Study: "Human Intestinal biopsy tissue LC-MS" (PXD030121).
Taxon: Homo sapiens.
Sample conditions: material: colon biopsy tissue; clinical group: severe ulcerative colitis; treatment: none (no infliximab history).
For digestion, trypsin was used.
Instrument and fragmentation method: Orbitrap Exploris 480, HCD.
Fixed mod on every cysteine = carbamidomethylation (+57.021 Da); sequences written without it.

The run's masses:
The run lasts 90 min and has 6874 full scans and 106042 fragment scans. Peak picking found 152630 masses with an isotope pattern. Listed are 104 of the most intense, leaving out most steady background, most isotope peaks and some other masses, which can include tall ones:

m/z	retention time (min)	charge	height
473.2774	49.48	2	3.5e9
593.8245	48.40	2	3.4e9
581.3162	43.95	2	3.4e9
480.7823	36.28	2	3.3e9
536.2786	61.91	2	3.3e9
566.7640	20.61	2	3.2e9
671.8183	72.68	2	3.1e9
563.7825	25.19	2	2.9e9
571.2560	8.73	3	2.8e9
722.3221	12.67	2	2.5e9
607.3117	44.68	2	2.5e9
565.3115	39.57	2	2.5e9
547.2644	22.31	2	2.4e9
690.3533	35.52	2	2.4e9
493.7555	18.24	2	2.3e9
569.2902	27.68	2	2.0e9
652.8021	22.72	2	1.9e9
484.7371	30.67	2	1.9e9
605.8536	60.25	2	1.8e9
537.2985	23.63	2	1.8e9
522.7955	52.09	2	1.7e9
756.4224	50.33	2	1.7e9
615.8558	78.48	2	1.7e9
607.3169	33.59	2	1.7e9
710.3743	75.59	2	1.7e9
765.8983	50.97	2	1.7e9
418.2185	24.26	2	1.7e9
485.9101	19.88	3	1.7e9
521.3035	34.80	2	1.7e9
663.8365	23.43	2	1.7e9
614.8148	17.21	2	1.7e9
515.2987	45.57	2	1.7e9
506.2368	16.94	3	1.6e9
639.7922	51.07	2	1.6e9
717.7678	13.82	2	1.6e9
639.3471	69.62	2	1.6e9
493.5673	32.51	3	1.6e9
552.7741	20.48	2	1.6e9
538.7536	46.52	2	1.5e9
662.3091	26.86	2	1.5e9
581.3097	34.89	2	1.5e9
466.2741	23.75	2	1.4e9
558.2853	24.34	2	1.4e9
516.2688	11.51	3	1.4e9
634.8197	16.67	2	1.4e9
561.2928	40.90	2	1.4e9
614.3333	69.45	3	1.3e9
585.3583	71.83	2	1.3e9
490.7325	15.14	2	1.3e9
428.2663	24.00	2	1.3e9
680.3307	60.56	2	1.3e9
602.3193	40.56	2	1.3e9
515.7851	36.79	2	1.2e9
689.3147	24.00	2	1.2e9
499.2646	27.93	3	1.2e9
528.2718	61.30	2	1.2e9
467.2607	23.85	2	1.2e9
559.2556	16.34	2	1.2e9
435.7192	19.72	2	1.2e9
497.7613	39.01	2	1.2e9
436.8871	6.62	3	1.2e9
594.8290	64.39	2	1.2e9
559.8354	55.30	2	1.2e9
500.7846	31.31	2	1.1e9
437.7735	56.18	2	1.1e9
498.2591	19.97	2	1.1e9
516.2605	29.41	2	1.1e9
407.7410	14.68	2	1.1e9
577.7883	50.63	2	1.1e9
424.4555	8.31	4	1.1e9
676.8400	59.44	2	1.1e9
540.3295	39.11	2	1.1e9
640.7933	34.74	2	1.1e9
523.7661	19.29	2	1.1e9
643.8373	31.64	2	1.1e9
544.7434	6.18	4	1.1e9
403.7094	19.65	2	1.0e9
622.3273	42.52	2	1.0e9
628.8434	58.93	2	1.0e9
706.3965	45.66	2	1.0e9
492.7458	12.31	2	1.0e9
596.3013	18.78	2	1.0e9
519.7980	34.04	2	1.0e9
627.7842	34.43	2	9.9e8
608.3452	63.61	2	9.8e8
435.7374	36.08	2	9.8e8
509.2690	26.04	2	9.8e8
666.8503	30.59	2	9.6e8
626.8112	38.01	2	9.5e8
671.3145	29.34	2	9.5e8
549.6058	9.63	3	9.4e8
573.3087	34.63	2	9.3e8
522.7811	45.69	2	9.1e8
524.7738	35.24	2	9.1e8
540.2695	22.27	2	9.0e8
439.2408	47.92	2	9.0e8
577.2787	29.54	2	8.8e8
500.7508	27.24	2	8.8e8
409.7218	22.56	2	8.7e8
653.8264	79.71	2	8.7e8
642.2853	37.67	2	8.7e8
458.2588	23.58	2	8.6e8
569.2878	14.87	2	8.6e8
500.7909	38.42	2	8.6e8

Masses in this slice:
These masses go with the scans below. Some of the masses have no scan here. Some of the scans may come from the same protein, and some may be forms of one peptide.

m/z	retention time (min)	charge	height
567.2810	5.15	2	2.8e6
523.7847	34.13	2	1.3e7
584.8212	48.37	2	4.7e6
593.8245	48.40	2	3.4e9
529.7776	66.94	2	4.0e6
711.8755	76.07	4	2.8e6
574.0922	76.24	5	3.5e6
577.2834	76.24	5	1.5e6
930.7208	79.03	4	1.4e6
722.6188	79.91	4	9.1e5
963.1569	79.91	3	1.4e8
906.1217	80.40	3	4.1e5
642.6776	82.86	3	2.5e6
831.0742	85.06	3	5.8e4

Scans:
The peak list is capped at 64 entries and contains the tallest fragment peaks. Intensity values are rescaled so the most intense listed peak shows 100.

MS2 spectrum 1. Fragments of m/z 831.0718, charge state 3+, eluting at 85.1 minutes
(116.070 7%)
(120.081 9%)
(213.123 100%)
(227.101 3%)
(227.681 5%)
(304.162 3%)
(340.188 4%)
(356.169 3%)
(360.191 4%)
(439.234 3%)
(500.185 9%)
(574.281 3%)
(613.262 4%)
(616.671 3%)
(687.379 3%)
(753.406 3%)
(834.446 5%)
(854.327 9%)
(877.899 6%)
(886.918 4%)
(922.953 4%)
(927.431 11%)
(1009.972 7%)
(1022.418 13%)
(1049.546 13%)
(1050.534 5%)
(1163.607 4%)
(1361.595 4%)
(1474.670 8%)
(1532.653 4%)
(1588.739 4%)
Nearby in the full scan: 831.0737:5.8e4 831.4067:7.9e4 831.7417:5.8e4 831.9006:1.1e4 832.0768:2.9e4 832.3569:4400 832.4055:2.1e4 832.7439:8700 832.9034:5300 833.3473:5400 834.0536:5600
Candidate sequences:
#1 THTCPPCPAPELLGGPSVFLFPP [99%]
Fragment ions:
(116.070 7%) [y1]
(120.081 9%) [imm. F]
(213.123 100%) [y2]
(227.101 3%) [int PE]
(227.681 5%) [?]
(304.162 3%) [?]
(340.188 4%) [int PEL]
(356.169 3%) [?]
(360.191 4%) [y3]
(439.234 3%) [?]
(500.185 9%) [b4]
(574.281 3%) [?]
(613.262 4%) [?]
(616.671 3%) [?]
(687.379 3%) [?]
(753.406 3%) [?]
(834.446 5%) [?]
(854.327 9%) [b7]
(877.899 6%) [b17-H2O++]
(886.918 4%) [b17++]
(922.953 4%) [?]
(927.431 11%) [b18-H2O++]
(1009.972 7%) [b19++]
(1022.418 13%) [b9]
(1049.546 13%) [?]
(1050.534 5%) [?]
(1163.607 4%) [?]
(1361.595 4%) [b12]
(1474.670 8%) [b13]
(1532.653 4%) [?]
(1588.739 4%) [b15]

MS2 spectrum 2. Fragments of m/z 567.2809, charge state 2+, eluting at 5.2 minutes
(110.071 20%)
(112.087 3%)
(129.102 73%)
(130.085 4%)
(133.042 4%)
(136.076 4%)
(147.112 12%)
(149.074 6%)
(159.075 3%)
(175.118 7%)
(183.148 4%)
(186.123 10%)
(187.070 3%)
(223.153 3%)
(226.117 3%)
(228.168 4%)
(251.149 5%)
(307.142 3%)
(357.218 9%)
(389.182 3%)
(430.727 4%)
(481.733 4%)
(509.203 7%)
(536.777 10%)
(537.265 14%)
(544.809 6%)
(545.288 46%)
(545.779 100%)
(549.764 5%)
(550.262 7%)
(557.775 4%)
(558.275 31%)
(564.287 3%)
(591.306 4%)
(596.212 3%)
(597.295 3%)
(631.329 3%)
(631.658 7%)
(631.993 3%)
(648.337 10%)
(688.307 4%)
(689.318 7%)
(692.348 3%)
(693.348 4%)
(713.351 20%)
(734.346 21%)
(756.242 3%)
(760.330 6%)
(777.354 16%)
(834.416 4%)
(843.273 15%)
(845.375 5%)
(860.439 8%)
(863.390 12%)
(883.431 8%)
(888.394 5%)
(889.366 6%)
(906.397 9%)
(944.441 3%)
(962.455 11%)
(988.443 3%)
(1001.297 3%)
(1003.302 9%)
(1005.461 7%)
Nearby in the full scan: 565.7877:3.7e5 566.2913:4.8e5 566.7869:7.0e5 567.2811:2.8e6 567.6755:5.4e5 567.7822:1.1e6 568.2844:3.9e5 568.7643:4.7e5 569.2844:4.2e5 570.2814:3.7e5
Candidate sequences:
#1 KVEPK[+43.0058]SCDK [90%]
Fragment ions:
(110.071 20%) [?]
(112.087 3%) [?]
(129.102 73%) [y1-H2O]
(130.085 4%) [y1-NH3]
(133.042 4%) [imm. C(cam)]
(136.076 4%) [?]
(147.112 12%) [y1]
(149.074 6%) [?]
(159.075 3%) [?]
(175.118 7%) [?]
(183.148 4%) [?]
(186.123 10%) [?]
(187.070 3%) [?]
(223.153 3%) [?]
(226.117 3%) [?]
(228.168 4%) [b2]
(251.149 5%) [?]
(307.142 3%) [?]
(357.218 9%) [b3]
(389.182 3%) [y6++]
(430.727 4%) [?]
(481.733 4%) [?]
(509.203 7%) [y4]
(536.777 10%) [?]
(537.265 14%) [?]
(544.809 6%) [?]
(545.288 46%) [?]
(545.779 100%) [?]
(549.764 5%) [?]
(550.262 7%) [?]
(557.775 4%) [?]
(558.275 31%) [parent-H2O++]
(564.287 3%) [?]
(591.306 4%) [?]
(596.212 3%) [?]
(597.295 3%) [?]
(631.329 3%) [?]
(631.658 7%) [?]
(631.993 3%) [?]
(648.337 10%) [?]
(688.307 4%) [?]
(689.318 7%) [?]
(692.348 3%) [?]
(693.348 4%) [?]
(713.351 20%) [?]
(734.346 21%) [?]
(756.242 3%) [?]
(760.330 6%) [y6-NH3]
(777.354 16%) [y6]
(834.416 4%) [?]
(843.273 15%) [?]
(845.375 5%) [?]
(860.439 8%) [?]
(863.390 12%) [?]
(883.431 8%) [?]
(888.394 5%) [y7-H2O]
(889.366 6%) [y7-NH3]
(906.397 9%) [y7]
(944.441 3%) [?]
(962.455 11%) [?]
(988.443 3%) [y8-NH3]
(1001.297 3%) [?]
(1003.302 9%) [?]
(1005.461 7%) [y8]

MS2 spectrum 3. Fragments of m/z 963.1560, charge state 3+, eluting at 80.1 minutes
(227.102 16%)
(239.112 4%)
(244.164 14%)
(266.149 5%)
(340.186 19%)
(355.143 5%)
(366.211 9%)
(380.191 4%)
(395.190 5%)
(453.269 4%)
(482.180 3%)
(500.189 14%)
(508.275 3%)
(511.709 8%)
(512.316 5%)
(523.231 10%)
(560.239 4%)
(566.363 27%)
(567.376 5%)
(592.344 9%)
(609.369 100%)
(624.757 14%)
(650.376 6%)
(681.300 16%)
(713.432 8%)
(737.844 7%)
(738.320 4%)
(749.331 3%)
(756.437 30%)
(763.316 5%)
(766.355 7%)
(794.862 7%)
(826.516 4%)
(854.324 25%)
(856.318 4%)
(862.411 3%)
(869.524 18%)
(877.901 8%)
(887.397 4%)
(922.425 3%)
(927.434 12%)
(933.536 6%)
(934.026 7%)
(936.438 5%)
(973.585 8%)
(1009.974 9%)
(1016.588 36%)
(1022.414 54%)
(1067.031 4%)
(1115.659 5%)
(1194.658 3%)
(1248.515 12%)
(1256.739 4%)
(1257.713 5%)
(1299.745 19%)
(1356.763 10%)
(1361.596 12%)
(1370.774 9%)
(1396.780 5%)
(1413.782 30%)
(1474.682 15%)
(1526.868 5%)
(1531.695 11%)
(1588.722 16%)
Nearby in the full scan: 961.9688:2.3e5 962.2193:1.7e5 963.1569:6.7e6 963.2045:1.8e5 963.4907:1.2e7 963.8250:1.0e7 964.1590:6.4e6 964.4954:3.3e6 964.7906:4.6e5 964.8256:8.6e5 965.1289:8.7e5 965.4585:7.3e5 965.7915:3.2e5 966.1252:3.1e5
Relative to scan 1, this peptide measures about 396.25 Da heavier. The peaks in common include that scan's b4, b7, b9, b12, b13, b15 and b19++. Moved by the same mass: that scan's y1 to 512.316 (y4 here), y2 to 609.369 (y5 here), y3 to 756.437 (y6 here).
Candidate sequences:
#1 THTCPPCPAPELLGGPSVFLFPPK[+43.0058]PK [90%]
Fragment ions:
(227.102 16%) [int PE]
(239.112 4%) [b2]
(244.164 14%) [y2]
(266.149 5%) [int PAP]
(340.186 19%) [int PEL]
(355.143 5%) [int CPP]
(366.211 9%) [int PPK[+43.0058]]
(380.191 4%) [?]
(395.190 5%) [int PAPE]
(453.269 4%) [int PELL]
(482.180 3%) [b4-H2O]
(500.189 14%) [b4]
(508.275 3%) [int PAPEL]
(511.709 8%) [b9++]
(512.316 5%) [y4]
(523.231 10%) [int PPCPA]
(560.239 4%) [b10++]
(566.363 27%) [?]
(567.376 5%) [?]
(592.344 9%) [y5-NH3]
(609.369 100%) [y5]
(624.757 14%) [b11++]
(650.376 6%) [y11++]
(681.300 16%) [b12++]
(713.432 8%) [?]
(737.844 7%) [b13++]
(738.320 4%) [?]
(749.331 3%) [?]
(756.437 30%) [y6]
(763.316 5%) [?]
(766.355 7%) [b14++]
(794.862 7%) [b15++]
(826.516 4%) [?]
(854.324 25%) [b7]
(856.318 4%) [?]
(862.411 3%) [?]
(869.524 18%) [y7]
(877.901 8%) [b17-H2O++]
(887.397 4%) [?]
(922.425 3%) [?]
(927.434 12%) [b18-H2O++]
(933.536 6%) [y17++]
(934.026 7%) [?]
(936.438 5%) [b18++]
(973.585 8%) [?]
(1009.974 9%) [b19++]
(1016.588 36%) [y8]
(1022.414 54%) [b9]
(1067.031 4%) [?]
(1115.659 5%) [y9]
(1194.658 3%) [?]
(1248.515 12%) [b11]
(1256.739 4%) [?]
(1257.713 5%) [?]
(1299.745 19%) [y11]
(1356.763 10%) [y12]
(1361.596 12%) [b12]
(1370.774 9%) [?]
(1396.780 5%) [?]
(1413.782 30%) [y13]
(1474.682 15%) [b13]
(1526.868 5%) [y14]
(1531.695 11%) [b14]
(1588.722 16%) [b15]

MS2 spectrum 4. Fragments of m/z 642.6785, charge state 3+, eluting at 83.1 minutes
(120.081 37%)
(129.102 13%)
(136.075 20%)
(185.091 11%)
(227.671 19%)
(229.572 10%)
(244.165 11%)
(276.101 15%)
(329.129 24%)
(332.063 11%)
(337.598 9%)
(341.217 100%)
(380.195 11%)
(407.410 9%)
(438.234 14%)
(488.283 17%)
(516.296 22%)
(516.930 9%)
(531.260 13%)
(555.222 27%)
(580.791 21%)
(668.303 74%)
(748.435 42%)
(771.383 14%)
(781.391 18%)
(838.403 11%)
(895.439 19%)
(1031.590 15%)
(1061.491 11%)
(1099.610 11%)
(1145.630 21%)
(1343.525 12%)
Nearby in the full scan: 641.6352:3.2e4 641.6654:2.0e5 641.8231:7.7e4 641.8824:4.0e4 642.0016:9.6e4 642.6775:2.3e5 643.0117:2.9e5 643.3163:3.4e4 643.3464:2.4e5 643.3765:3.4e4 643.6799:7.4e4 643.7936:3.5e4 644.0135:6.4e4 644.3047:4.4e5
Candidate sequences:
#1 CPAPELLGGPSVFLFPPK [99%]
Fragment ions:
(120.081 37%) [imm. F]
(129.102 13%) [y1-H2O]
(136.075 20%) [?]
(185.091 11%) [int PS]
(227.671 19%) [?]
(229.572 10%) [?]
(244.165 11%) [y2]
(276.101 15%) [?]
(329.129 24%) [b3]
(332.063 11%) [?]
(337.598 9%) [?]
(341.217 100%) [y3]
(380.195 11%) [?]
(407.410 9%) [?]
(438.234 14%) [?]
(488.283 17%) [y4]
(516.296 22%) [y9++]
(516.930 9%) [?]
(531.260 13%) [?]
(555.222 27%) [b5]
(580.791 21%) [?]
(668.303 74%) [b6]
(748.435 42%) [y6]
(771.383 14%) [?]
(781.391 18%) [b7]
(838.403 11%) [b8]
(895.439 19%) [b9]
(1031.590 15%) [y9]
(1061.491 11%) [b11-H2O]
(1099.610 11%) [?]
(1145.630 21%) [y11]
(1343.525 12%) [?]

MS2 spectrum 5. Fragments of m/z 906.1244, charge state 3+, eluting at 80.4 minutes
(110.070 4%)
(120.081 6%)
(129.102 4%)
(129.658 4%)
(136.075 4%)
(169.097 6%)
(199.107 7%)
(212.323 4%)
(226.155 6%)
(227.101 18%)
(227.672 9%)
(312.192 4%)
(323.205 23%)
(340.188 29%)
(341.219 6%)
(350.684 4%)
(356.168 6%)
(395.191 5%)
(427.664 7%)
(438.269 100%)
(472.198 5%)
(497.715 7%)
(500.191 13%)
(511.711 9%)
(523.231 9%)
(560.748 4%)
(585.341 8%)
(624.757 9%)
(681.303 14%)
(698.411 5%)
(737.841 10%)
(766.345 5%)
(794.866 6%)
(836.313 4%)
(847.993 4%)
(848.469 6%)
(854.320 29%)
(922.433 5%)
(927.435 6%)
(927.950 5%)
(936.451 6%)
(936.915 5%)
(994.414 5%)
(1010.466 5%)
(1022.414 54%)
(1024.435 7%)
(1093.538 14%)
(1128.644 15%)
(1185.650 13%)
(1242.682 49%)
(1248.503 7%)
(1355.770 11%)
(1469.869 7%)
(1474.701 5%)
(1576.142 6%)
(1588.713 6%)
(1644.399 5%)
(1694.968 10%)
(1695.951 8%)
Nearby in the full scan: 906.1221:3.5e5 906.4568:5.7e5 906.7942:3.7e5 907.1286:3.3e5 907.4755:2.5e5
Against scan 1, this peptide measures about 225.16 Da heavier. The peaks in common include scan 1's b4, b7, b9, b13 and b15. Shifted by that mass: that scan's y1 to 341.219 (y3 here), y2 to 438.269 (y4 here), y3 to 585.341 (y5 here).
Candidate sequences:
#1 THTCPPCPAPELLGGPSVFLFPPKP [99%]
Fragment ions:
(110.070 4%) [imm. H]
(120.081 6%) [imm. F]
(129.102 4%) [?]
(129.658 4%) [?]
(136.075 4%) [?]
(169.097 6%) [int PA]
(199.107 7%) [int PE-CO]
(212.323 4%) [?]
(226.155 6%) [y2-H2O]
(227.101 18%) [int PE]
(227.672 9%) [?]
(312.192 4%) [?]
(323.205 23%) [y3-H2O]
(340.188 29%) [int PEL]
(341.219 6%) [y3]
(350.684 4%) [?]
(356.168 6%) [?]
(395.191 5%) [int PAPE]
(427.664 7%) [b7++]
(438.269 100%) [y4]
(472.198 5%) [a4]
(497.715 7%) [?]
(500.191 13%) [b4]
(511.711 9%) [b9++]
(523.231 9%) [int PPCPA]
(560.748 4%) [?]
(585.341 8%) [y5]
(624.757 9%) [b11++]
(681.303 14%) [b12++]
(698.411 5%) [y6]
(737.841 10%) [b13++]
(766.345 5%) [b14++]
(794.866 6%) [b15++]
(836.313 4%) [b7-H2O]
(847.993 4%) [y16++]
(848.469 6%) [?]
(854.320 29%) [b7]
(922.433 5%) [?]
(927.435 6%) [b18-H2O++]
(927.950 5%) [?]
(936.451 6%) [b18++]
(936.915 5%) [?]
(994.414 5%) [a9]
(1010.466 5%) [?]
(1022.414 54%) [b9]
(1024.435 7%) [?]
(1093.538 14%) [?]
(1128.644 15%) [y10]
(1185.650 13%) [y11]
(1242.682 49%) [y12]
(1248.503 7%) [b11]
(1355.770 11%) [y13]
(1469.869 7%) [?]
(1474.701 5%) [b13]
(1576.142 6%) [?]
(1588.713 6%) [b15]
(1644.399 5%) [?]
(1694.968 10%) [y16]
(1695.951 8%) [?]

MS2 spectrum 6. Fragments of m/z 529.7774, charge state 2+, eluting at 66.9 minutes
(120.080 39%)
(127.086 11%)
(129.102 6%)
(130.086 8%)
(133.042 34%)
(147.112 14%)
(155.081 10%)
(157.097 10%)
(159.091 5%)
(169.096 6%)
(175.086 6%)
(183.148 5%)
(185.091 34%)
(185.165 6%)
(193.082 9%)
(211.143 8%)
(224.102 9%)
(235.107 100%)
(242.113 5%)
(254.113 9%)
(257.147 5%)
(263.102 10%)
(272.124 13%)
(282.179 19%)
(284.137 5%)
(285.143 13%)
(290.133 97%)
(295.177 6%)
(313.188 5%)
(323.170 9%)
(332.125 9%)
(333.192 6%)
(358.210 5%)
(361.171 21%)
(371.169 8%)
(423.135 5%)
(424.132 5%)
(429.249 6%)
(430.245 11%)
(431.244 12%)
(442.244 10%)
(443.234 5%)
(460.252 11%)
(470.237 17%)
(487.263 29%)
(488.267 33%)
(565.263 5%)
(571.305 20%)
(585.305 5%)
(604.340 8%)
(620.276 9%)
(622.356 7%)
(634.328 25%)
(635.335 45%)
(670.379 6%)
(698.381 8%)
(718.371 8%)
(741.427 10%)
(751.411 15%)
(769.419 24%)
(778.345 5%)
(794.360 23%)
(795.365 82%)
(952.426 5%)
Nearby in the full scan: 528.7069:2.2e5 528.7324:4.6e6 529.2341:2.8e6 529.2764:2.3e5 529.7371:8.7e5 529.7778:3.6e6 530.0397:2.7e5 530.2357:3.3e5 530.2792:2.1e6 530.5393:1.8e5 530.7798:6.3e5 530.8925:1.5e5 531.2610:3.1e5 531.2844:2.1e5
Candidate sequences:
#1 GPSVFPLAPSS [99%]
Fragment ions:
(120.080 39%) [imm. F]
(127.086 11%) [a2]
(129.102 6%) [?]
(130.086 8%) [?]
(133.042 34%) [?]
(147.112 14%) [?]
(155.081 10%) [b2]
(157.097 10%) [?]
(159.091 5%) [?]
(169.096 6%) [?]
(175.086 6%) [?]
(183.148 5%) [?]
(185.091 34%) [?]
(185.165 6%) [?]
(193.082 9%) [y2]
(211.143 8%) [?]
(224.102 9%) [b3-H2O]
(235.107 100%) [?]
(242.113 5%) [b3]
(254.113 9%) [?]
(257.147 5%) [?]
(263.102 10%) [?]
(272.124 13%) [y3-H2O]
(282.179 19%) [int PLA]
(284.137 5%) [?]
(285.143 13%) [?]
(290.133 97%) [y3]
(295.177 6%) [?]
(313.188 5%) [?]
(323.170 9%) [b4-H2O]
(332.125 9%) [?]
(333.192 6%) [?]
(358.210 5%) [int FPL]
(361.171 21%) [y4]
(371.169 8%) [?]
(423.135 5%) [?]
(424.132 5%) [?]
(429.249 6%) [int FPLA]
(430.245 11%) [?]
(431.244 12%) [?]
(442.244 10%) [?]
(443.234 5%) [?]
(460.252 11%) [?]
(470.237 17%) [b5-H2O]
(487.263 29%) [?]
(488.267 33%) [?]
(565.263 5%) [?]
(571.305 20%) [y6]
(585.305 5%) [b6]
(604.340 8%) [?]
(620.276 9%) [?]
(622.356 7%) [?]
(634.328 25%) [?]
(635.335 45%) [?]
(670.379 6%) [?]
(698.381 8%) [b7]
(718.371 8%) [y7]
(741.427 10%) [a8]
(751.411 15%) [b8-H2O]
(769.419 24%) [b8]
(778.345 5%) [?]
(794.360 23%) [?]
(795.365 82%) [?]
(952.426 5%) [?]

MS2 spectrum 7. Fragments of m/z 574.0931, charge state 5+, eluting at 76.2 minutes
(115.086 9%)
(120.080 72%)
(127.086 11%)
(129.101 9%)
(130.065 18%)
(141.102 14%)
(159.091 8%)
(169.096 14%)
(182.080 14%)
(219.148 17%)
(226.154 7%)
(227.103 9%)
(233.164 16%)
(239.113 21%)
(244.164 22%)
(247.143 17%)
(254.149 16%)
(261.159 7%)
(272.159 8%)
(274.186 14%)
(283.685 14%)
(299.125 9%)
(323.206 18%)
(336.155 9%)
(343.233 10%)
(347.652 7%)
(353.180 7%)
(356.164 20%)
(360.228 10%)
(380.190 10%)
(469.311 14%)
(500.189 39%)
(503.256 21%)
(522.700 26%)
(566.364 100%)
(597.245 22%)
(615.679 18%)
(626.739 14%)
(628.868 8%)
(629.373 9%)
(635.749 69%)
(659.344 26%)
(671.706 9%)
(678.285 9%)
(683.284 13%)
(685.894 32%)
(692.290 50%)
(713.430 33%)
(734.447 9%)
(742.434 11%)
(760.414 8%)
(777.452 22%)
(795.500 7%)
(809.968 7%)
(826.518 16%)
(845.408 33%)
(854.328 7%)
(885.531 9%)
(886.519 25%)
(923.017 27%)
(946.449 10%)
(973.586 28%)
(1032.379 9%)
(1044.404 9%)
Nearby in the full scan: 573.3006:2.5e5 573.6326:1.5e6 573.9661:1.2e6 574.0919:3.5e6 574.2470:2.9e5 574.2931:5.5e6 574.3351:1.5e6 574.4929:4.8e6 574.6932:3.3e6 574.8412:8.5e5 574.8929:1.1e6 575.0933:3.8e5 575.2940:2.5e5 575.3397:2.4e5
Compared with scan 3, this peptide measures about 21.02 Da lighter. Recurring here: that scan's b2, b4, b7 and y2. Moved by the same mass, divided by the ion's charge: scan 3's y17++ to 923.017.
Candidate sequences:
#1 THTCPPCPAPELLGGPSVFLFPPKPK + a sodium ion in place of a proton (+21.982 Da) (site open) [90%]
Fragment ions:
(115.086 9%) [?]
(120.080 72%) [imm. F]
(127.086 11%) [?]
(129.101 9%) [y1-H2O]
(130.065 18%) [?]
(141.102 14%) [int PA-CO]
(159.091 8%) [?]
(169.096 14%) [int PA]
(182.080 14%) [?]
(219.148 17%) [int VF-CO]
(226.154 7%) [y2-H2O]
(227.103 9%) [?]
(233.164 16%) [int FL-CO]
(239.113 21%) [b2]
(244.164 22%) [y2]
(247.143 17%) [int VF]
(254.149 16%) [?]
(261.159 7%) [int FL]
(272.159 8%) [?]
(274.186 14%) [?]
(283.685 14%) [y5++]
(299.125 9%) [b5++]
(323.206 18%) [int PPK]
(336.155 9%) [?]
(343.233 10%) [?]
(347.652 7%) [b6++]
(353.180 7%) [?]
(356.164 20%) [?]
(360.228 10%) [int VFL]
(380.190 10%) [?]
(469.311 14%) [y4]
(500.189 39%) [b4]
(503.256 21%) [?]
(522.700 26%) [?]
(566.364 100%) [y5]
(597.245 22%) [b5]
(615.679 18%) [y17+++]
(626.739 14%) [b11-H2O++]
(628.868 8%) [y11++]
(629.373 9%) [y11++ isotope]
(635.749 69%) [b11++]
(659.344 26%) [?]
(671.706 9%) [y19+++]
(678.285 9%) [?]
(683.284 13%) [b12-H2O++]
(685.894 32%) [y13++]
(692.290 50%) [b12++]
(713.430 33%) [y6]
(734.447 9%) [?]
(742.434 11%) [y14++]
(760.414 8%) [?]
(777.452 22%) [?]
(795.500 7%) [?]
(809.968 7%) [?]
(826.518 16%) [y7]
(845.408 33%) [?]
(854.328 7%) [b7]
(885.531 9%) [?]
(886.519 25%) [?]
(923.017 27%) [y17++]
(946.449 10%) [?]
(973.586 28%) [y8]
(1032.379 9%) [?]
(1044.404 9%) [?]

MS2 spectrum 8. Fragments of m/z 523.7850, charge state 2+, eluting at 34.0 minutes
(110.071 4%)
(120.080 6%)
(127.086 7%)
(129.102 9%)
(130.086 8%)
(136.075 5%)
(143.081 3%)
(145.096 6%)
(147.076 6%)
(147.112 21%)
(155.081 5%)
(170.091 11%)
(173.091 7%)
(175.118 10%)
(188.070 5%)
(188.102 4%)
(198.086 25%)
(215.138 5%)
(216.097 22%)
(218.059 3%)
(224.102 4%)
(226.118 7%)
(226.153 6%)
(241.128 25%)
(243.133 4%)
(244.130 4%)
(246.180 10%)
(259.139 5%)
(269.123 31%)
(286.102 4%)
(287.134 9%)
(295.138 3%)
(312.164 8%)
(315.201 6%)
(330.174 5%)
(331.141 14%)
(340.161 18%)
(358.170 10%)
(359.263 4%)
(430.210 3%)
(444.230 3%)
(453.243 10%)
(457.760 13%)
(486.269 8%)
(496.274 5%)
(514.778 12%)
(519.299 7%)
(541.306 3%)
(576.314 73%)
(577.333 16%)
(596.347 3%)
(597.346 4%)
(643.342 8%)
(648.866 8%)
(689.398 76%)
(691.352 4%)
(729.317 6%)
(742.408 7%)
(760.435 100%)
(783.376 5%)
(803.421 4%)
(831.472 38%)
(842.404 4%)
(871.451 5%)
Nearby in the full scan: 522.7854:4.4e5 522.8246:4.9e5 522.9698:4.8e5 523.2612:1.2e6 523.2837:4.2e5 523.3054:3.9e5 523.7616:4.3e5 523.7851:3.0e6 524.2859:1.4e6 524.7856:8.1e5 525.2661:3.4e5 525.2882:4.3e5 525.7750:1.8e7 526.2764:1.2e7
Candidate sequences:
#1 GGTAALGCLVK [99%]
Fragment ions:
(110.071 4%) [?]
(120.080 6%) [?]
(127.086 7%) [?]
(129.102 9%) [y1-H2O]
(130.086 8%) [y1-NH3]
(136.075 5%) [?]
(143.081 3%) [int AA]
(145.096 6%) [int TA-CO]
(147.076 6%) [?]
(147.112 21%) [y1]
(155.081 5%) [int TA-H2O]
(170.091 11%) [?]
(173.091 7%) [int TA]
(175.118 10%) [?]
(188.070 5%) [?]
(188.102 4%) [a3]
(198.086 25%) [b3-H2O]
(215.138 5%) [?]
(216.097 22%) [b3]
(218.059 3%) [int GC]
(224.102 4%) [?]
(226.118 7%) [int TAA-H2O]
(226.153 6%) [?]
(241.128 25%) [?]
(243.133 4%) [?]
(244.130 4%) [int TAA]
(246.180 10%) [y2]
(259.139 5%) [a4]
(269.123 31%) [b4-H2O]
(286.102 4%) [?]
(287.134 9%) [b4]
(295.138 3%) [?]
(312.164 8%) [?]
(315.201 6%) [?]
(330.174 5%) [a5]
(331.141 14%) [int LGC]
(340.161 18%) [b5-H2O]
(358.170 10%) [b5]
(359.263 4%) [y3]
(430.210 3%) [int GCLV]
(444.230 3%) [?]
(453.243 10%) [b6-H2O]
(457.760 13%) [y9-H2O++]
(486.269 8%) [y10-H2O++]
(496.274 5%) [?]
(514.778 12%) [parent-H2O++]
(519.299 7%) [y4]
(541.306 3%) [?]
(576.314 73%) [y5]
(577.333 16%) [?]
(596.347 3%) [?]
(597.346 4%) [?]
(643.342 8%) [?]
(648.866 8%) [?]
(689.398 76%) [y6]
(691.352 4%) [?]
(729.317 6%) [?]
(742.408 7%) [?]
(760.435 100%) [y7]
(783.376 5%) [b9-H2O]
(803.421 4%) [?]
(831.472 38%) [y8]
(842.404 4%) [?]
(871.451 5%) [?]

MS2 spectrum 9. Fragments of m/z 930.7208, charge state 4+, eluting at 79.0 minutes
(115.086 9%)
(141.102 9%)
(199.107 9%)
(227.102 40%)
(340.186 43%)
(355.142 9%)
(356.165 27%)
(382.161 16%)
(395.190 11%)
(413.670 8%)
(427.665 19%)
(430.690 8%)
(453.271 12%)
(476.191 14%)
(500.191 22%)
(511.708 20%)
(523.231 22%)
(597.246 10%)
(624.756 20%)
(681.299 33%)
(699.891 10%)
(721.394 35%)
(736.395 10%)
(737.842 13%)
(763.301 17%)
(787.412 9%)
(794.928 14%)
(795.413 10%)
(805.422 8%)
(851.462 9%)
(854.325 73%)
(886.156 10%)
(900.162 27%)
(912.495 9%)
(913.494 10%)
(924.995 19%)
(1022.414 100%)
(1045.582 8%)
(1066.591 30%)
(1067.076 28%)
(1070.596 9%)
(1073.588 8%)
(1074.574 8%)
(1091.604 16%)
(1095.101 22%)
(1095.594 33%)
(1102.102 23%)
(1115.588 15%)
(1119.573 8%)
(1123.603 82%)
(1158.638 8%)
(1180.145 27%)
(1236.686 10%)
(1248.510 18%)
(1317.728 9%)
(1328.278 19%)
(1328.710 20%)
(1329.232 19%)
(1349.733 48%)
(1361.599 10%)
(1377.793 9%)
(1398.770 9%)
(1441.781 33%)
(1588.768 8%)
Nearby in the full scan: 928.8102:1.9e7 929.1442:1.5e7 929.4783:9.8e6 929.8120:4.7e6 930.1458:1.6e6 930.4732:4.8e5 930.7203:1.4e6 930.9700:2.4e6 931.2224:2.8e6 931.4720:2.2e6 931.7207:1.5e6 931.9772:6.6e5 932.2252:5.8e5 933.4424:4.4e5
Against scan 3, this peptide measures about 832.41 Da heavier. Shared peaks include that scan's b7, b9, b9++, b11, b11++, b12, b12++ and b13++. Moved by the same mass, divided by the ion's charge: that scan's y5 to 1441.781 (y12 here), y11++ to 1066.591 (y18++ here), y17++ to 1349.733 (y24++ here).
Candidate sequences:
#1 THTCPPCPAPELLGGPSVFLFPPKPK[+43.0058]DTLM[+15.9949]ISR [75%]
#2 THTCPPCPAPELLGGPSVFLFPPK[+43.0058]PKDTLM[+15.9949]ISR [10%]
Fragment ions, taking the likeliest candidate:
(115.086 9%) [?]
(141.102 9%) [?]
(199.107 9%) [int PE-CO]
(227.102 40%) [int PE]
(340.186 43%) [int PEL]
(355.142 9%) [int CPP]
(356.165 27%) [?]
(382.161 16%) [?]
(395.190 11%) [int PAPE]
(413.670 8%) [?]
(427.665 19%) [b7++]
(430.690 8%) [?]
(453.271 12%) [int PELL]
(476.191 14%) [b8++]
(500.191 22%) [b4]
(511.708 20%) [b9++]
(523.231 22%) [int PPCPA]
(597.246 10%) [b5]
(624.756 20%) [b11++]
(681.299 33%) [b12++]
(699.891 10%) [?]
(721.394 35%) [y12++]
(736.395 10%) [y6]
(737.842 13%) [b13++]
(763.301 17%) [?]
(787.412 9%) [?]
(794.928 14%) [y13++]
(795.413 10%) [?]
(805.422 8%) [?]
(851.462 9%) [y14++]
(854.325 73%) [b7]
(886.156 10%) [?]
(900.162 27%) [y24+++]
(912.495 9%) [?]
(913.494 10%) [?]
(924.995 19%) [y15++]
(1022.414 100%) [b9]
(1045.582 8%) [?]
(1066.591 30%) [y18++]
(1067.076 28%) [?]
(1070.596 9%) [?]
(1073.588 8%) [?]
(1074.574 8%) [?]
(1091.604 16%) [y20-CH4SO++]
(1095.101 22%) [y19++]
(1095.594 33%) [y19++ isotope]
(1102.102 23%) [?]
(1115.588 15%) [?]
(1119.573 8%) [y9]
(1123.603 82%) [y20++]
(1158.638 8%) [?]
(1180.145 27%) [y21++]
(1236.686 10%) [y22++]
(1248.510 18%) [b11]
(1317.728 9%) [y24-CH4SO++]
(1328.278 19%) [?]
(1328.710 20%) [?]
(1329.232 19%) [?]
(1349.733 48%) [y24++]
(1361.599 10%) [b12]
(1377.793 9%) [?]
(1398.770 9%) [?]
(1441.781 33%) [y12]
(1588.768 8%) [?]

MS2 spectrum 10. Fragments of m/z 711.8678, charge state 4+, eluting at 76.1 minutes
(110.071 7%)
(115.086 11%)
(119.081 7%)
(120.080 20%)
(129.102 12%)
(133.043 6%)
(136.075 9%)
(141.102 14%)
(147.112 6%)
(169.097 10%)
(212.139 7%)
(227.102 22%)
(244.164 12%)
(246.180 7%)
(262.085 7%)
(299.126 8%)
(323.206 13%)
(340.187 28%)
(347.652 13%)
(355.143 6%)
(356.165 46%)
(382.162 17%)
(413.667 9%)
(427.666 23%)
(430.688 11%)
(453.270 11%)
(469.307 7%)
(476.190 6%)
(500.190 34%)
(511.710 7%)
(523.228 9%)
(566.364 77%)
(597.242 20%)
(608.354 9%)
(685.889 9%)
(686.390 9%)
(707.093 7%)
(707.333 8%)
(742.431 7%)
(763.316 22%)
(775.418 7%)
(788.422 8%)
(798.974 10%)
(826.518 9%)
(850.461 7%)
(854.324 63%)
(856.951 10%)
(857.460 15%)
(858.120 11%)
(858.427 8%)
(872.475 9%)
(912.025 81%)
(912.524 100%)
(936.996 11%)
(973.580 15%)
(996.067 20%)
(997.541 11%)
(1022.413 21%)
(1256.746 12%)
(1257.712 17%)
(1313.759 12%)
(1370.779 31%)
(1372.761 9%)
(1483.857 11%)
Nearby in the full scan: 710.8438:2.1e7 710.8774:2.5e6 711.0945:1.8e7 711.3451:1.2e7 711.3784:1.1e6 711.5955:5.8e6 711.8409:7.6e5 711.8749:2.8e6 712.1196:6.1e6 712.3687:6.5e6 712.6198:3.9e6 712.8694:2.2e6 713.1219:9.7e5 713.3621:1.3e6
Relative to scan 7, this peptide measures about 21.99 Da lighter. Shared peaks include scan 7's b7, y2, y4, y5, y7, y8, y13++ and y14++. Shifted by that mass, divided by the ion's charge: scan 7's y17++ to 912.025, y17+++ to 608.354.
Candidate sequences:
#1 THTCPPCPAPELLGGPSVFLFPPKPK [98%]
Fragment ions:
(110.071 7%) [imm. H]
(115.086 11%) [?]
(119.081 7%) [?]
(120.080 20%) [imm. F]
(129.102 12%) [y1-H2O]
(133.043 6%) [imm. C(cam)]
(136.075 9%) [?]
(141.102 14%) [int PA-CO]
(147.112 6%) [y1]
(169.097 10%) [int PA]
(212.139 7%) [?]
(227.102 22%) [int PE]
(244.164 12%) [y2]
(246.180 7%) [?]
(262.085 7%) [int TC]
(299.126 8%) [b5++]
(323.206 13%) [int PPK]
(340.187 28%) [int PEL]
(347.652 13%) [b6++]
(355.143 6%) [int CPP]
(356.165 46%) [?]
(382.162 17%) [?]
(413.667 9%) [?]
(427.666 23%) [b7++]
(430.688 11%) [?]
(453.270 11%) [int PELL]
(469.307 7%) [y4]
(476.190 6%) [b8++]
(500.190 34%) [b4]
(511.710 7%) [b9++]
(523.228 9%) [int PPCPA]
(566.364 77%) [y5]
(597.242 20%) [b5]
(608.354 9%) [y17+++]
(685.889 9%) [y13++]
(686.390 9%) [y13++ isotope]
(707.093 7%) [?]
(707.333 8%) [?]
(742.431 7%) [y14++]
(763.316 22%) [?]
(775.418 7%) [?]
(788.422 8%) [?]
(798.974 10%) [y15++]
(826.518 9%) [y7]
(850.461 7%) [?]
(854.324 63%) [b7]
(856.951 10%) [?]
(857.460 15%) [?]
(858.120 11%) [?]
(858.427 8%) [?]
(872.475 9%) [?]
(912.025 81%) [y17++]
(912.524 100%) [y17++ isotope]
(936.996 11%) [?]
(973.580 15%) [y8]
(996.067 20%) [y19++]
(997.541 11%) [?]
(1022.413 21%) [b9]
(1256.746 12%) [y11]
(1257.712 17%) [?]
(1313.759 12%) [y12]
(1370.779 31%) [y13]
(1372.761 9%) [?]
(1483.857 11%) [y14]

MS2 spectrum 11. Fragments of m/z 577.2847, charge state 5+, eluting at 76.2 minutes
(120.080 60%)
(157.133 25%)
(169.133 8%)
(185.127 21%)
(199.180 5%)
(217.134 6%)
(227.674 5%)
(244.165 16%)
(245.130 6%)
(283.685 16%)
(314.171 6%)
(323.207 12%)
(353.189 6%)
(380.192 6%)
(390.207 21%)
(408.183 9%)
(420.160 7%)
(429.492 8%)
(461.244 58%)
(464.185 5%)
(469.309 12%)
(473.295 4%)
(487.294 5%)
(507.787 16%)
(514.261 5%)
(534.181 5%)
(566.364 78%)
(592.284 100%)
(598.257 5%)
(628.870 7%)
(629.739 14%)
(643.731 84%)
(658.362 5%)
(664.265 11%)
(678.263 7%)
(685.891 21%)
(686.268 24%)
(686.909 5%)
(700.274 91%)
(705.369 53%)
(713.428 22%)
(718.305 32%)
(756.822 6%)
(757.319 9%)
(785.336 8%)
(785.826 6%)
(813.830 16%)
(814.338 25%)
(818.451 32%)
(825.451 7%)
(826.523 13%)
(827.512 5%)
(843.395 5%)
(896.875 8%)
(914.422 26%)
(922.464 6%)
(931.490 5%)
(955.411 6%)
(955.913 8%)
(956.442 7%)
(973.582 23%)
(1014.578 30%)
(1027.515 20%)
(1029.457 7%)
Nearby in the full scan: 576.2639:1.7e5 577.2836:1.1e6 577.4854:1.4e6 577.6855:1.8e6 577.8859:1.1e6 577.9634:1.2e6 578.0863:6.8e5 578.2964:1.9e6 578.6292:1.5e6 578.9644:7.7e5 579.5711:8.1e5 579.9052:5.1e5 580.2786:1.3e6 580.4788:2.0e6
Candidate sequences:
#1 THTCPPCPAPELLGGPSVFLFPPKPK with a calcium ion in place of two protons (+37.947 Da); the site is not settled [40%]
Fragment ions:
(120.080 60%) [imm. F]
(157.133 25%) [?]
(169.133 8%) [?]
(185.127 21%) [?]
(199.180 5%) [?]
(217.134 6%) [?]
(227.674 5%) [?]
(244.165 16%) [y2]
(245.130 6%) [?]
(283.685 16%) [y5++]
(314.171 6%) [?]
(323.207 12%) [int PPK]
(353.189 6%) [?]
(380.192 6%) [?]
(390.207 21%) [?]
(408.183 9%) [?]
(420.160 7%) [?]
(429.492 8%) [?]
(461.244 58%) [?]
(464.185 5%) [?]
(469.309 12%) [y4]
(473.295 4%) [?]
(487.294 5%) [y8++]
(507.787 16%) [?]
(514.261 5%) [?]
(534.181 5%) [?]
(566.364 78%) [y5]
(592.284 100%) [?]
(598.257 5%) [?]
(628.870 7%) [y11++]
(629.739 14%) [?]
(643.731 84%) [b11++]
(658.362 5%) [?]
(664.265 11%) [?]
(678.263 7%) [?]
(685.891 21%) [y13++]
(686.268 24%) [?]
(686.909 5%) [?]
(700.274 91%) [b12++]
(705.369 53%) [?]
(713.428 22%) [y6]
(718.305 32%) [?]
(756.822 6%) [b13++]
(757.319 9%) [b13++ isotope]
(785.336 8%) [?]
(785.826 6%) [?]
(813.830 16%) [b15++]
(814.338 25%) [b15++ isotope]
(818.451 32%) [?]
(825.451 7%) [?]
(826.523 13%) [y7]
(827.512 5%) [?]
(843.395 5%) [?]
(896.875 8%) [b17-H2O++]
(914.422 26%) [?]
(922.464 6%) [?]
(931.490 5%) [?]
(955.411 6%) [b18++]
(955.913 8%) [b18++ isotope]
(956.442 7%) [?]
(973.582 23%) [y8]
(1014.578 30%) [?]
(1027.515 20%) [?]
(1029.457 7%) [?]

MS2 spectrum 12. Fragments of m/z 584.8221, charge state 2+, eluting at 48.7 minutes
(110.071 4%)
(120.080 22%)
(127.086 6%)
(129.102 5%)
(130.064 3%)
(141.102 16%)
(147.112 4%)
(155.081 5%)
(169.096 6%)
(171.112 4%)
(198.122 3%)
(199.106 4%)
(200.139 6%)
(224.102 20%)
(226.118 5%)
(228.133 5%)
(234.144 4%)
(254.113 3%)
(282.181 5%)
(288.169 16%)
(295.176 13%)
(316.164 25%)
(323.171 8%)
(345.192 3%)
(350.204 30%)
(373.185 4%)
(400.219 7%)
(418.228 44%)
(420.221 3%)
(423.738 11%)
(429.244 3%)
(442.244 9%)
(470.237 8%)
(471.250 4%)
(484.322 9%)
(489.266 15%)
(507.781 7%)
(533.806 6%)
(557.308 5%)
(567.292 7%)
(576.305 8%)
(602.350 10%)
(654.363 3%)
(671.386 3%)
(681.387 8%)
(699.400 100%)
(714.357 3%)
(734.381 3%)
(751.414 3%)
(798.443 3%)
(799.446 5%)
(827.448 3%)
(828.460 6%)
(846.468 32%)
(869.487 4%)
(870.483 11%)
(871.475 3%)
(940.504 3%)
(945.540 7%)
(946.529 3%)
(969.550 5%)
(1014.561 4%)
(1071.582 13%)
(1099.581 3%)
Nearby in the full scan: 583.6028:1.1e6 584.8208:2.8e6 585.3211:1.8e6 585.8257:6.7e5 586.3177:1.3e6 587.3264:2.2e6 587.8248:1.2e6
Candidate sequences:
#1 GPS[-18.0106]VFPLAPSSK [90%]
Fragment ions:
(110.071 4%) [?]
(120.080 22%) [imm. F]
(127.086 6%) [a2]
(129.102 5%) [y1-H2O]
(130.064 3%) [?]
(141.102 16%) [int S[-18.0106]V-CO]
(147.112 4%) [y1]
(155.081 5%) [b2]
(169.096 6%) [int S[-18.0106]V]
(171.112 4%) [?]
(198.122 3%) [?]
(199.106 4%) [?]
(200.139 6%) [?]
(224.102 20%) [b3]
(226.118 5%) [?]
(228.133 5%) [?]
(234.144 4%) [y2]
(254.113 3%) [?]
(282.181 5%) [int PLA]
(288.169 16%) [?]
(295.176 13%) [a4]
(316.164 25%) [int S[-18.0106]VF]
(323.171 8%) [b4]
(345.192 3%) [?]
(350.204 30%) [y7++]
(373.185 4%) [?]
(400.219 7%) [y4-H2O]
(418.228 44%) [y4]
(420.221 3%) [?]
(423.738 11%) [y8++]
(429.244 3%) [?]
(442.244 9%) [a5]
(470.237 8%) [b5]
(471.250 4%) [y5-H2O]
(484.322 9%) [?]
(489.266 15%) [y5]
(507.781 7%) [y10++]
(533.806 6%) [?]
(557.308 5%) [?]
(567.292 7%) [b6]
(576.305 8%) [parent-NH3++]
(602.350 10%) [y6]
(654.363 3%) [?]
(671.386 3%) [?]
(681.387 8%) [y7-H2O]
(699.400 100%) [y7]
(714.357 3%) [?]
(734.381 3%) [?]
(751.414 3%) [b8]
(798.443 3%) [?]
(799.446 5%) [?]
(827.448 3%) [?]
(828.460 6%) [y8-H2O]
(846.468 32%) [y8]
(869.487 4%) [?]
(870.483 11%) [?]
(871.475 3%) [?]
(940.504 3%) [?]
(945.540 7%) [y9]
(946.529 3%) [?]
(969.550 5%) [?]
(1014.561 4%) [y10]
(1071.582 13%) [?]
(1099.581 3%) [?]

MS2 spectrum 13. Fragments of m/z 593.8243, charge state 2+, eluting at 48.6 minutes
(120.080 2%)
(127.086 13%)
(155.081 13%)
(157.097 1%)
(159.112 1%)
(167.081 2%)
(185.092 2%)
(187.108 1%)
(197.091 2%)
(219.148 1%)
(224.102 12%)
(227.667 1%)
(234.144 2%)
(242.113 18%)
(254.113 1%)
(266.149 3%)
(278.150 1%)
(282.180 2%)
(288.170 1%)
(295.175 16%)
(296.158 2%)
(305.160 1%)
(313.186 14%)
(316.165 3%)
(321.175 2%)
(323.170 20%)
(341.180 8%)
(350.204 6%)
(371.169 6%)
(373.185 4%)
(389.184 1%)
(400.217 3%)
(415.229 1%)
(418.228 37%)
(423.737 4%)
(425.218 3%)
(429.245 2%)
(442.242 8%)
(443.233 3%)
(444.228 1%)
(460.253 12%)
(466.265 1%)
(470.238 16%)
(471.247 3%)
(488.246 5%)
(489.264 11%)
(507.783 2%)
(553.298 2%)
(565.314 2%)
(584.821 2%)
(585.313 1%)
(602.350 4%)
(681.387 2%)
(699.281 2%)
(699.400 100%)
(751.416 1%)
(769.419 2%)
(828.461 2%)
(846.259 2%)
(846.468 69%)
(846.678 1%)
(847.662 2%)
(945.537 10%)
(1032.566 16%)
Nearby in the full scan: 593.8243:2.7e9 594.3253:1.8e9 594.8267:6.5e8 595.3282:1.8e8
Against scan 12, the neutral mass is about 18.00 Da heavier. Recurring here: that scan's y4, y5, y6, y7, y7++, y8, y8++ and y9. Moved by the same mass: that scan's b3 to 242.113, b4 to 341.180, b5 to 488.246, b8 to 769.419, y10 to 1032.566.
Candidate sequences:
#1 GPSVFPLAPSSK [99%]
Fragment ions:
(120.080 2%) [imm. F]
(127.086 13%) [a2]
(155.081 13%) [b2]
(157.097 1%) [int PS-CO]
(159.112 1%) [int SV-CO]
(167.081 2%) [int PS-H2O]
(185.092 2%) [int PS]
(187.108 1%) [int SV]
(197.091 2%) [?]
(219.148 1%) [?]
(224.102 12%) [b3-H2O]
(227.667 1%) [?]
(234.144 2%) [y2]
(242.113 18%) [b3]
(254.113 1%) [?]
(266.149 3%) [?]
(278.150 1%) [?]
(282.180 2%) [int PLA]
(288.170 1%) [?]
(295.175 16%) [?]
(296.158 2%) [?]
(305.160 1%) [?]
(313.186 14%) [a4]
(316.165 3%) [?]
(321.175 2%) [y3]
(323.170 20%) [b4-H2O]
(341.180 8%) [b4]
(350.204 6%) [y7++]
(371.169 6%) [?]
(373.185 4%) [?]
(389.184 1%) [?]
(400.217 3%) [y4-H2O]
(415.229 1%) [y8-NH3++]
(418.228 37%) [y4]
(423.737 4%) [y8++]
(425.218 3%) [?]
(429.245 2%) [int FPLA]
(442.242 8%) [?]
(443.233 3%) [?]
(444.228 1%) [?]
(460.253 12%) [a5]
(466.265 1%) [int PLAPS]
(470.238 16%) [b5-H2O]
(471.247 3%) [?]
(488.246 5%) [b5]
(489.264 11%) [y5]
(507.783 2%) [y10-H2O++]
(553.298 2%) [int PLAPSS]
(565.314 2%) [y11++]
(584.821 2%) [parent-H2O++]
(585.313 1%) [parent-NH3++]
(602.350 4%) [y6]
(681.387 2%) [y7-H2O]
(699.281 2%) [?]
(699.400 100%) [y7]
(751.416 1%) [b8-H2O]
(769.419 2%) [b8]
(828.461 2%) [y8-H2O]
(846.259 2%) [?]
(846.468 69%) [y8]
(846.678 1%) [?]
(847.662 2%) [?]
(945.537 10%) [y9]
(1032.566 16%) [y10]

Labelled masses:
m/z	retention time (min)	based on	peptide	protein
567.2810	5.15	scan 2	KVEPK[+43.0058]SCDK	Immunoglobulin gamma-1 heavy chain (P0DOX5) (or a close relative)
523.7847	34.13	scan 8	GGTAALGCLVK	Immunoglobulin gamma-1 heavy chain (P0DOX5) (or a close relative)
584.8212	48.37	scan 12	GPS[-18.0106]VFPLAPSSK	Immunoglobulin gamma-1 heavy chain (P0DOX5) (or a close relative)
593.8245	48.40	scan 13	GPSVFPLAPSSK	Immunoglobulin gamma-1 heavy chain (P0DOX5) (or a close relative)
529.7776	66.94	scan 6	GPSVFPLAPSS	Immunoglobulin gamma-1 heavy chain (P0DOX5) (or a close relative)
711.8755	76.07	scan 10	THTCPPCPAPELLGGPSVFLFPPKPK	Immunoglobulin gamma-1 heavy chain (P0DOX5) (or a close relative)
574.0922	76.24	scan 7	THTCPPCPAPELLGGPSVFLFPPKPK plus a sodium ion in place of a proton (+21.982 Da), site not determined	Immunoglobulin gamma-1 heavy chain (P0DOX5) (or a close relative)
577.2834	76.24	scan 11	THTCPPCPAPELLGGPSVFLFPPKPK with a calcium ion in place of two protons (+37.947 Da); the site is not settled (only a guess)	Immunoglobulin gamma-1 heavy chain (P0DOX5) (or a close relative), if the peptide is right
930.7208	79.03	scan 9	THTCPPCPAPELLGGPSVFLFPPKPK[+43.0058]DTLM[+15.9949]ISR (site uncertain)	Immunoglobulin gamma-1 heavy chain (P0DOX5) (or a close relative)
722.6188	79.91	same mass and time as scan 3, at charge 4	THTCPPCPAPELLGGPSVFLFPPK[+43.0058]PK	Immunoglobulin gamma-1 heavy chain (P0DOX5) (or a close relative)
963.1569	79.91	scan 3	THTCPPCPAPELLGGPSVFLFPPK[+43.0058]PK	Immunoglobulin gamma-1 heavy chain (P0DOX5) (or a close relative)
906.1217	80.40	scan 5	THTCPPCPAPELLGGPSVFLFPPKP	Immunoglobulin gamma-1 heavy chain (P0DOX5) (or a close relative)
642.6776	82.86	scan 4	CPAPELLGGPSVFLFPPK	Immunoglobulin gamma-1 heavy chain (P0DOX5) (or a close relative)
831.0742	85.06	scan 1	THTCPPCPAPELLGGPSVFLFPP	Immunoglobulin gamma-1 heavy chain (P0DOX5) (or a close relative)

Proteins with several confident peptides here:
- Scans 1, 2, 3, 4, 5, 6, 7, 8, 9, 10, 12 and 13: 9 peptides of Immunoglobulin gamma-1 heavy chain (P0DOX5). These scans cover residues 124-135, 139-149 and 216-257 of its 449 residues. Each could also come from a close relative. Scan 11 may belong here too.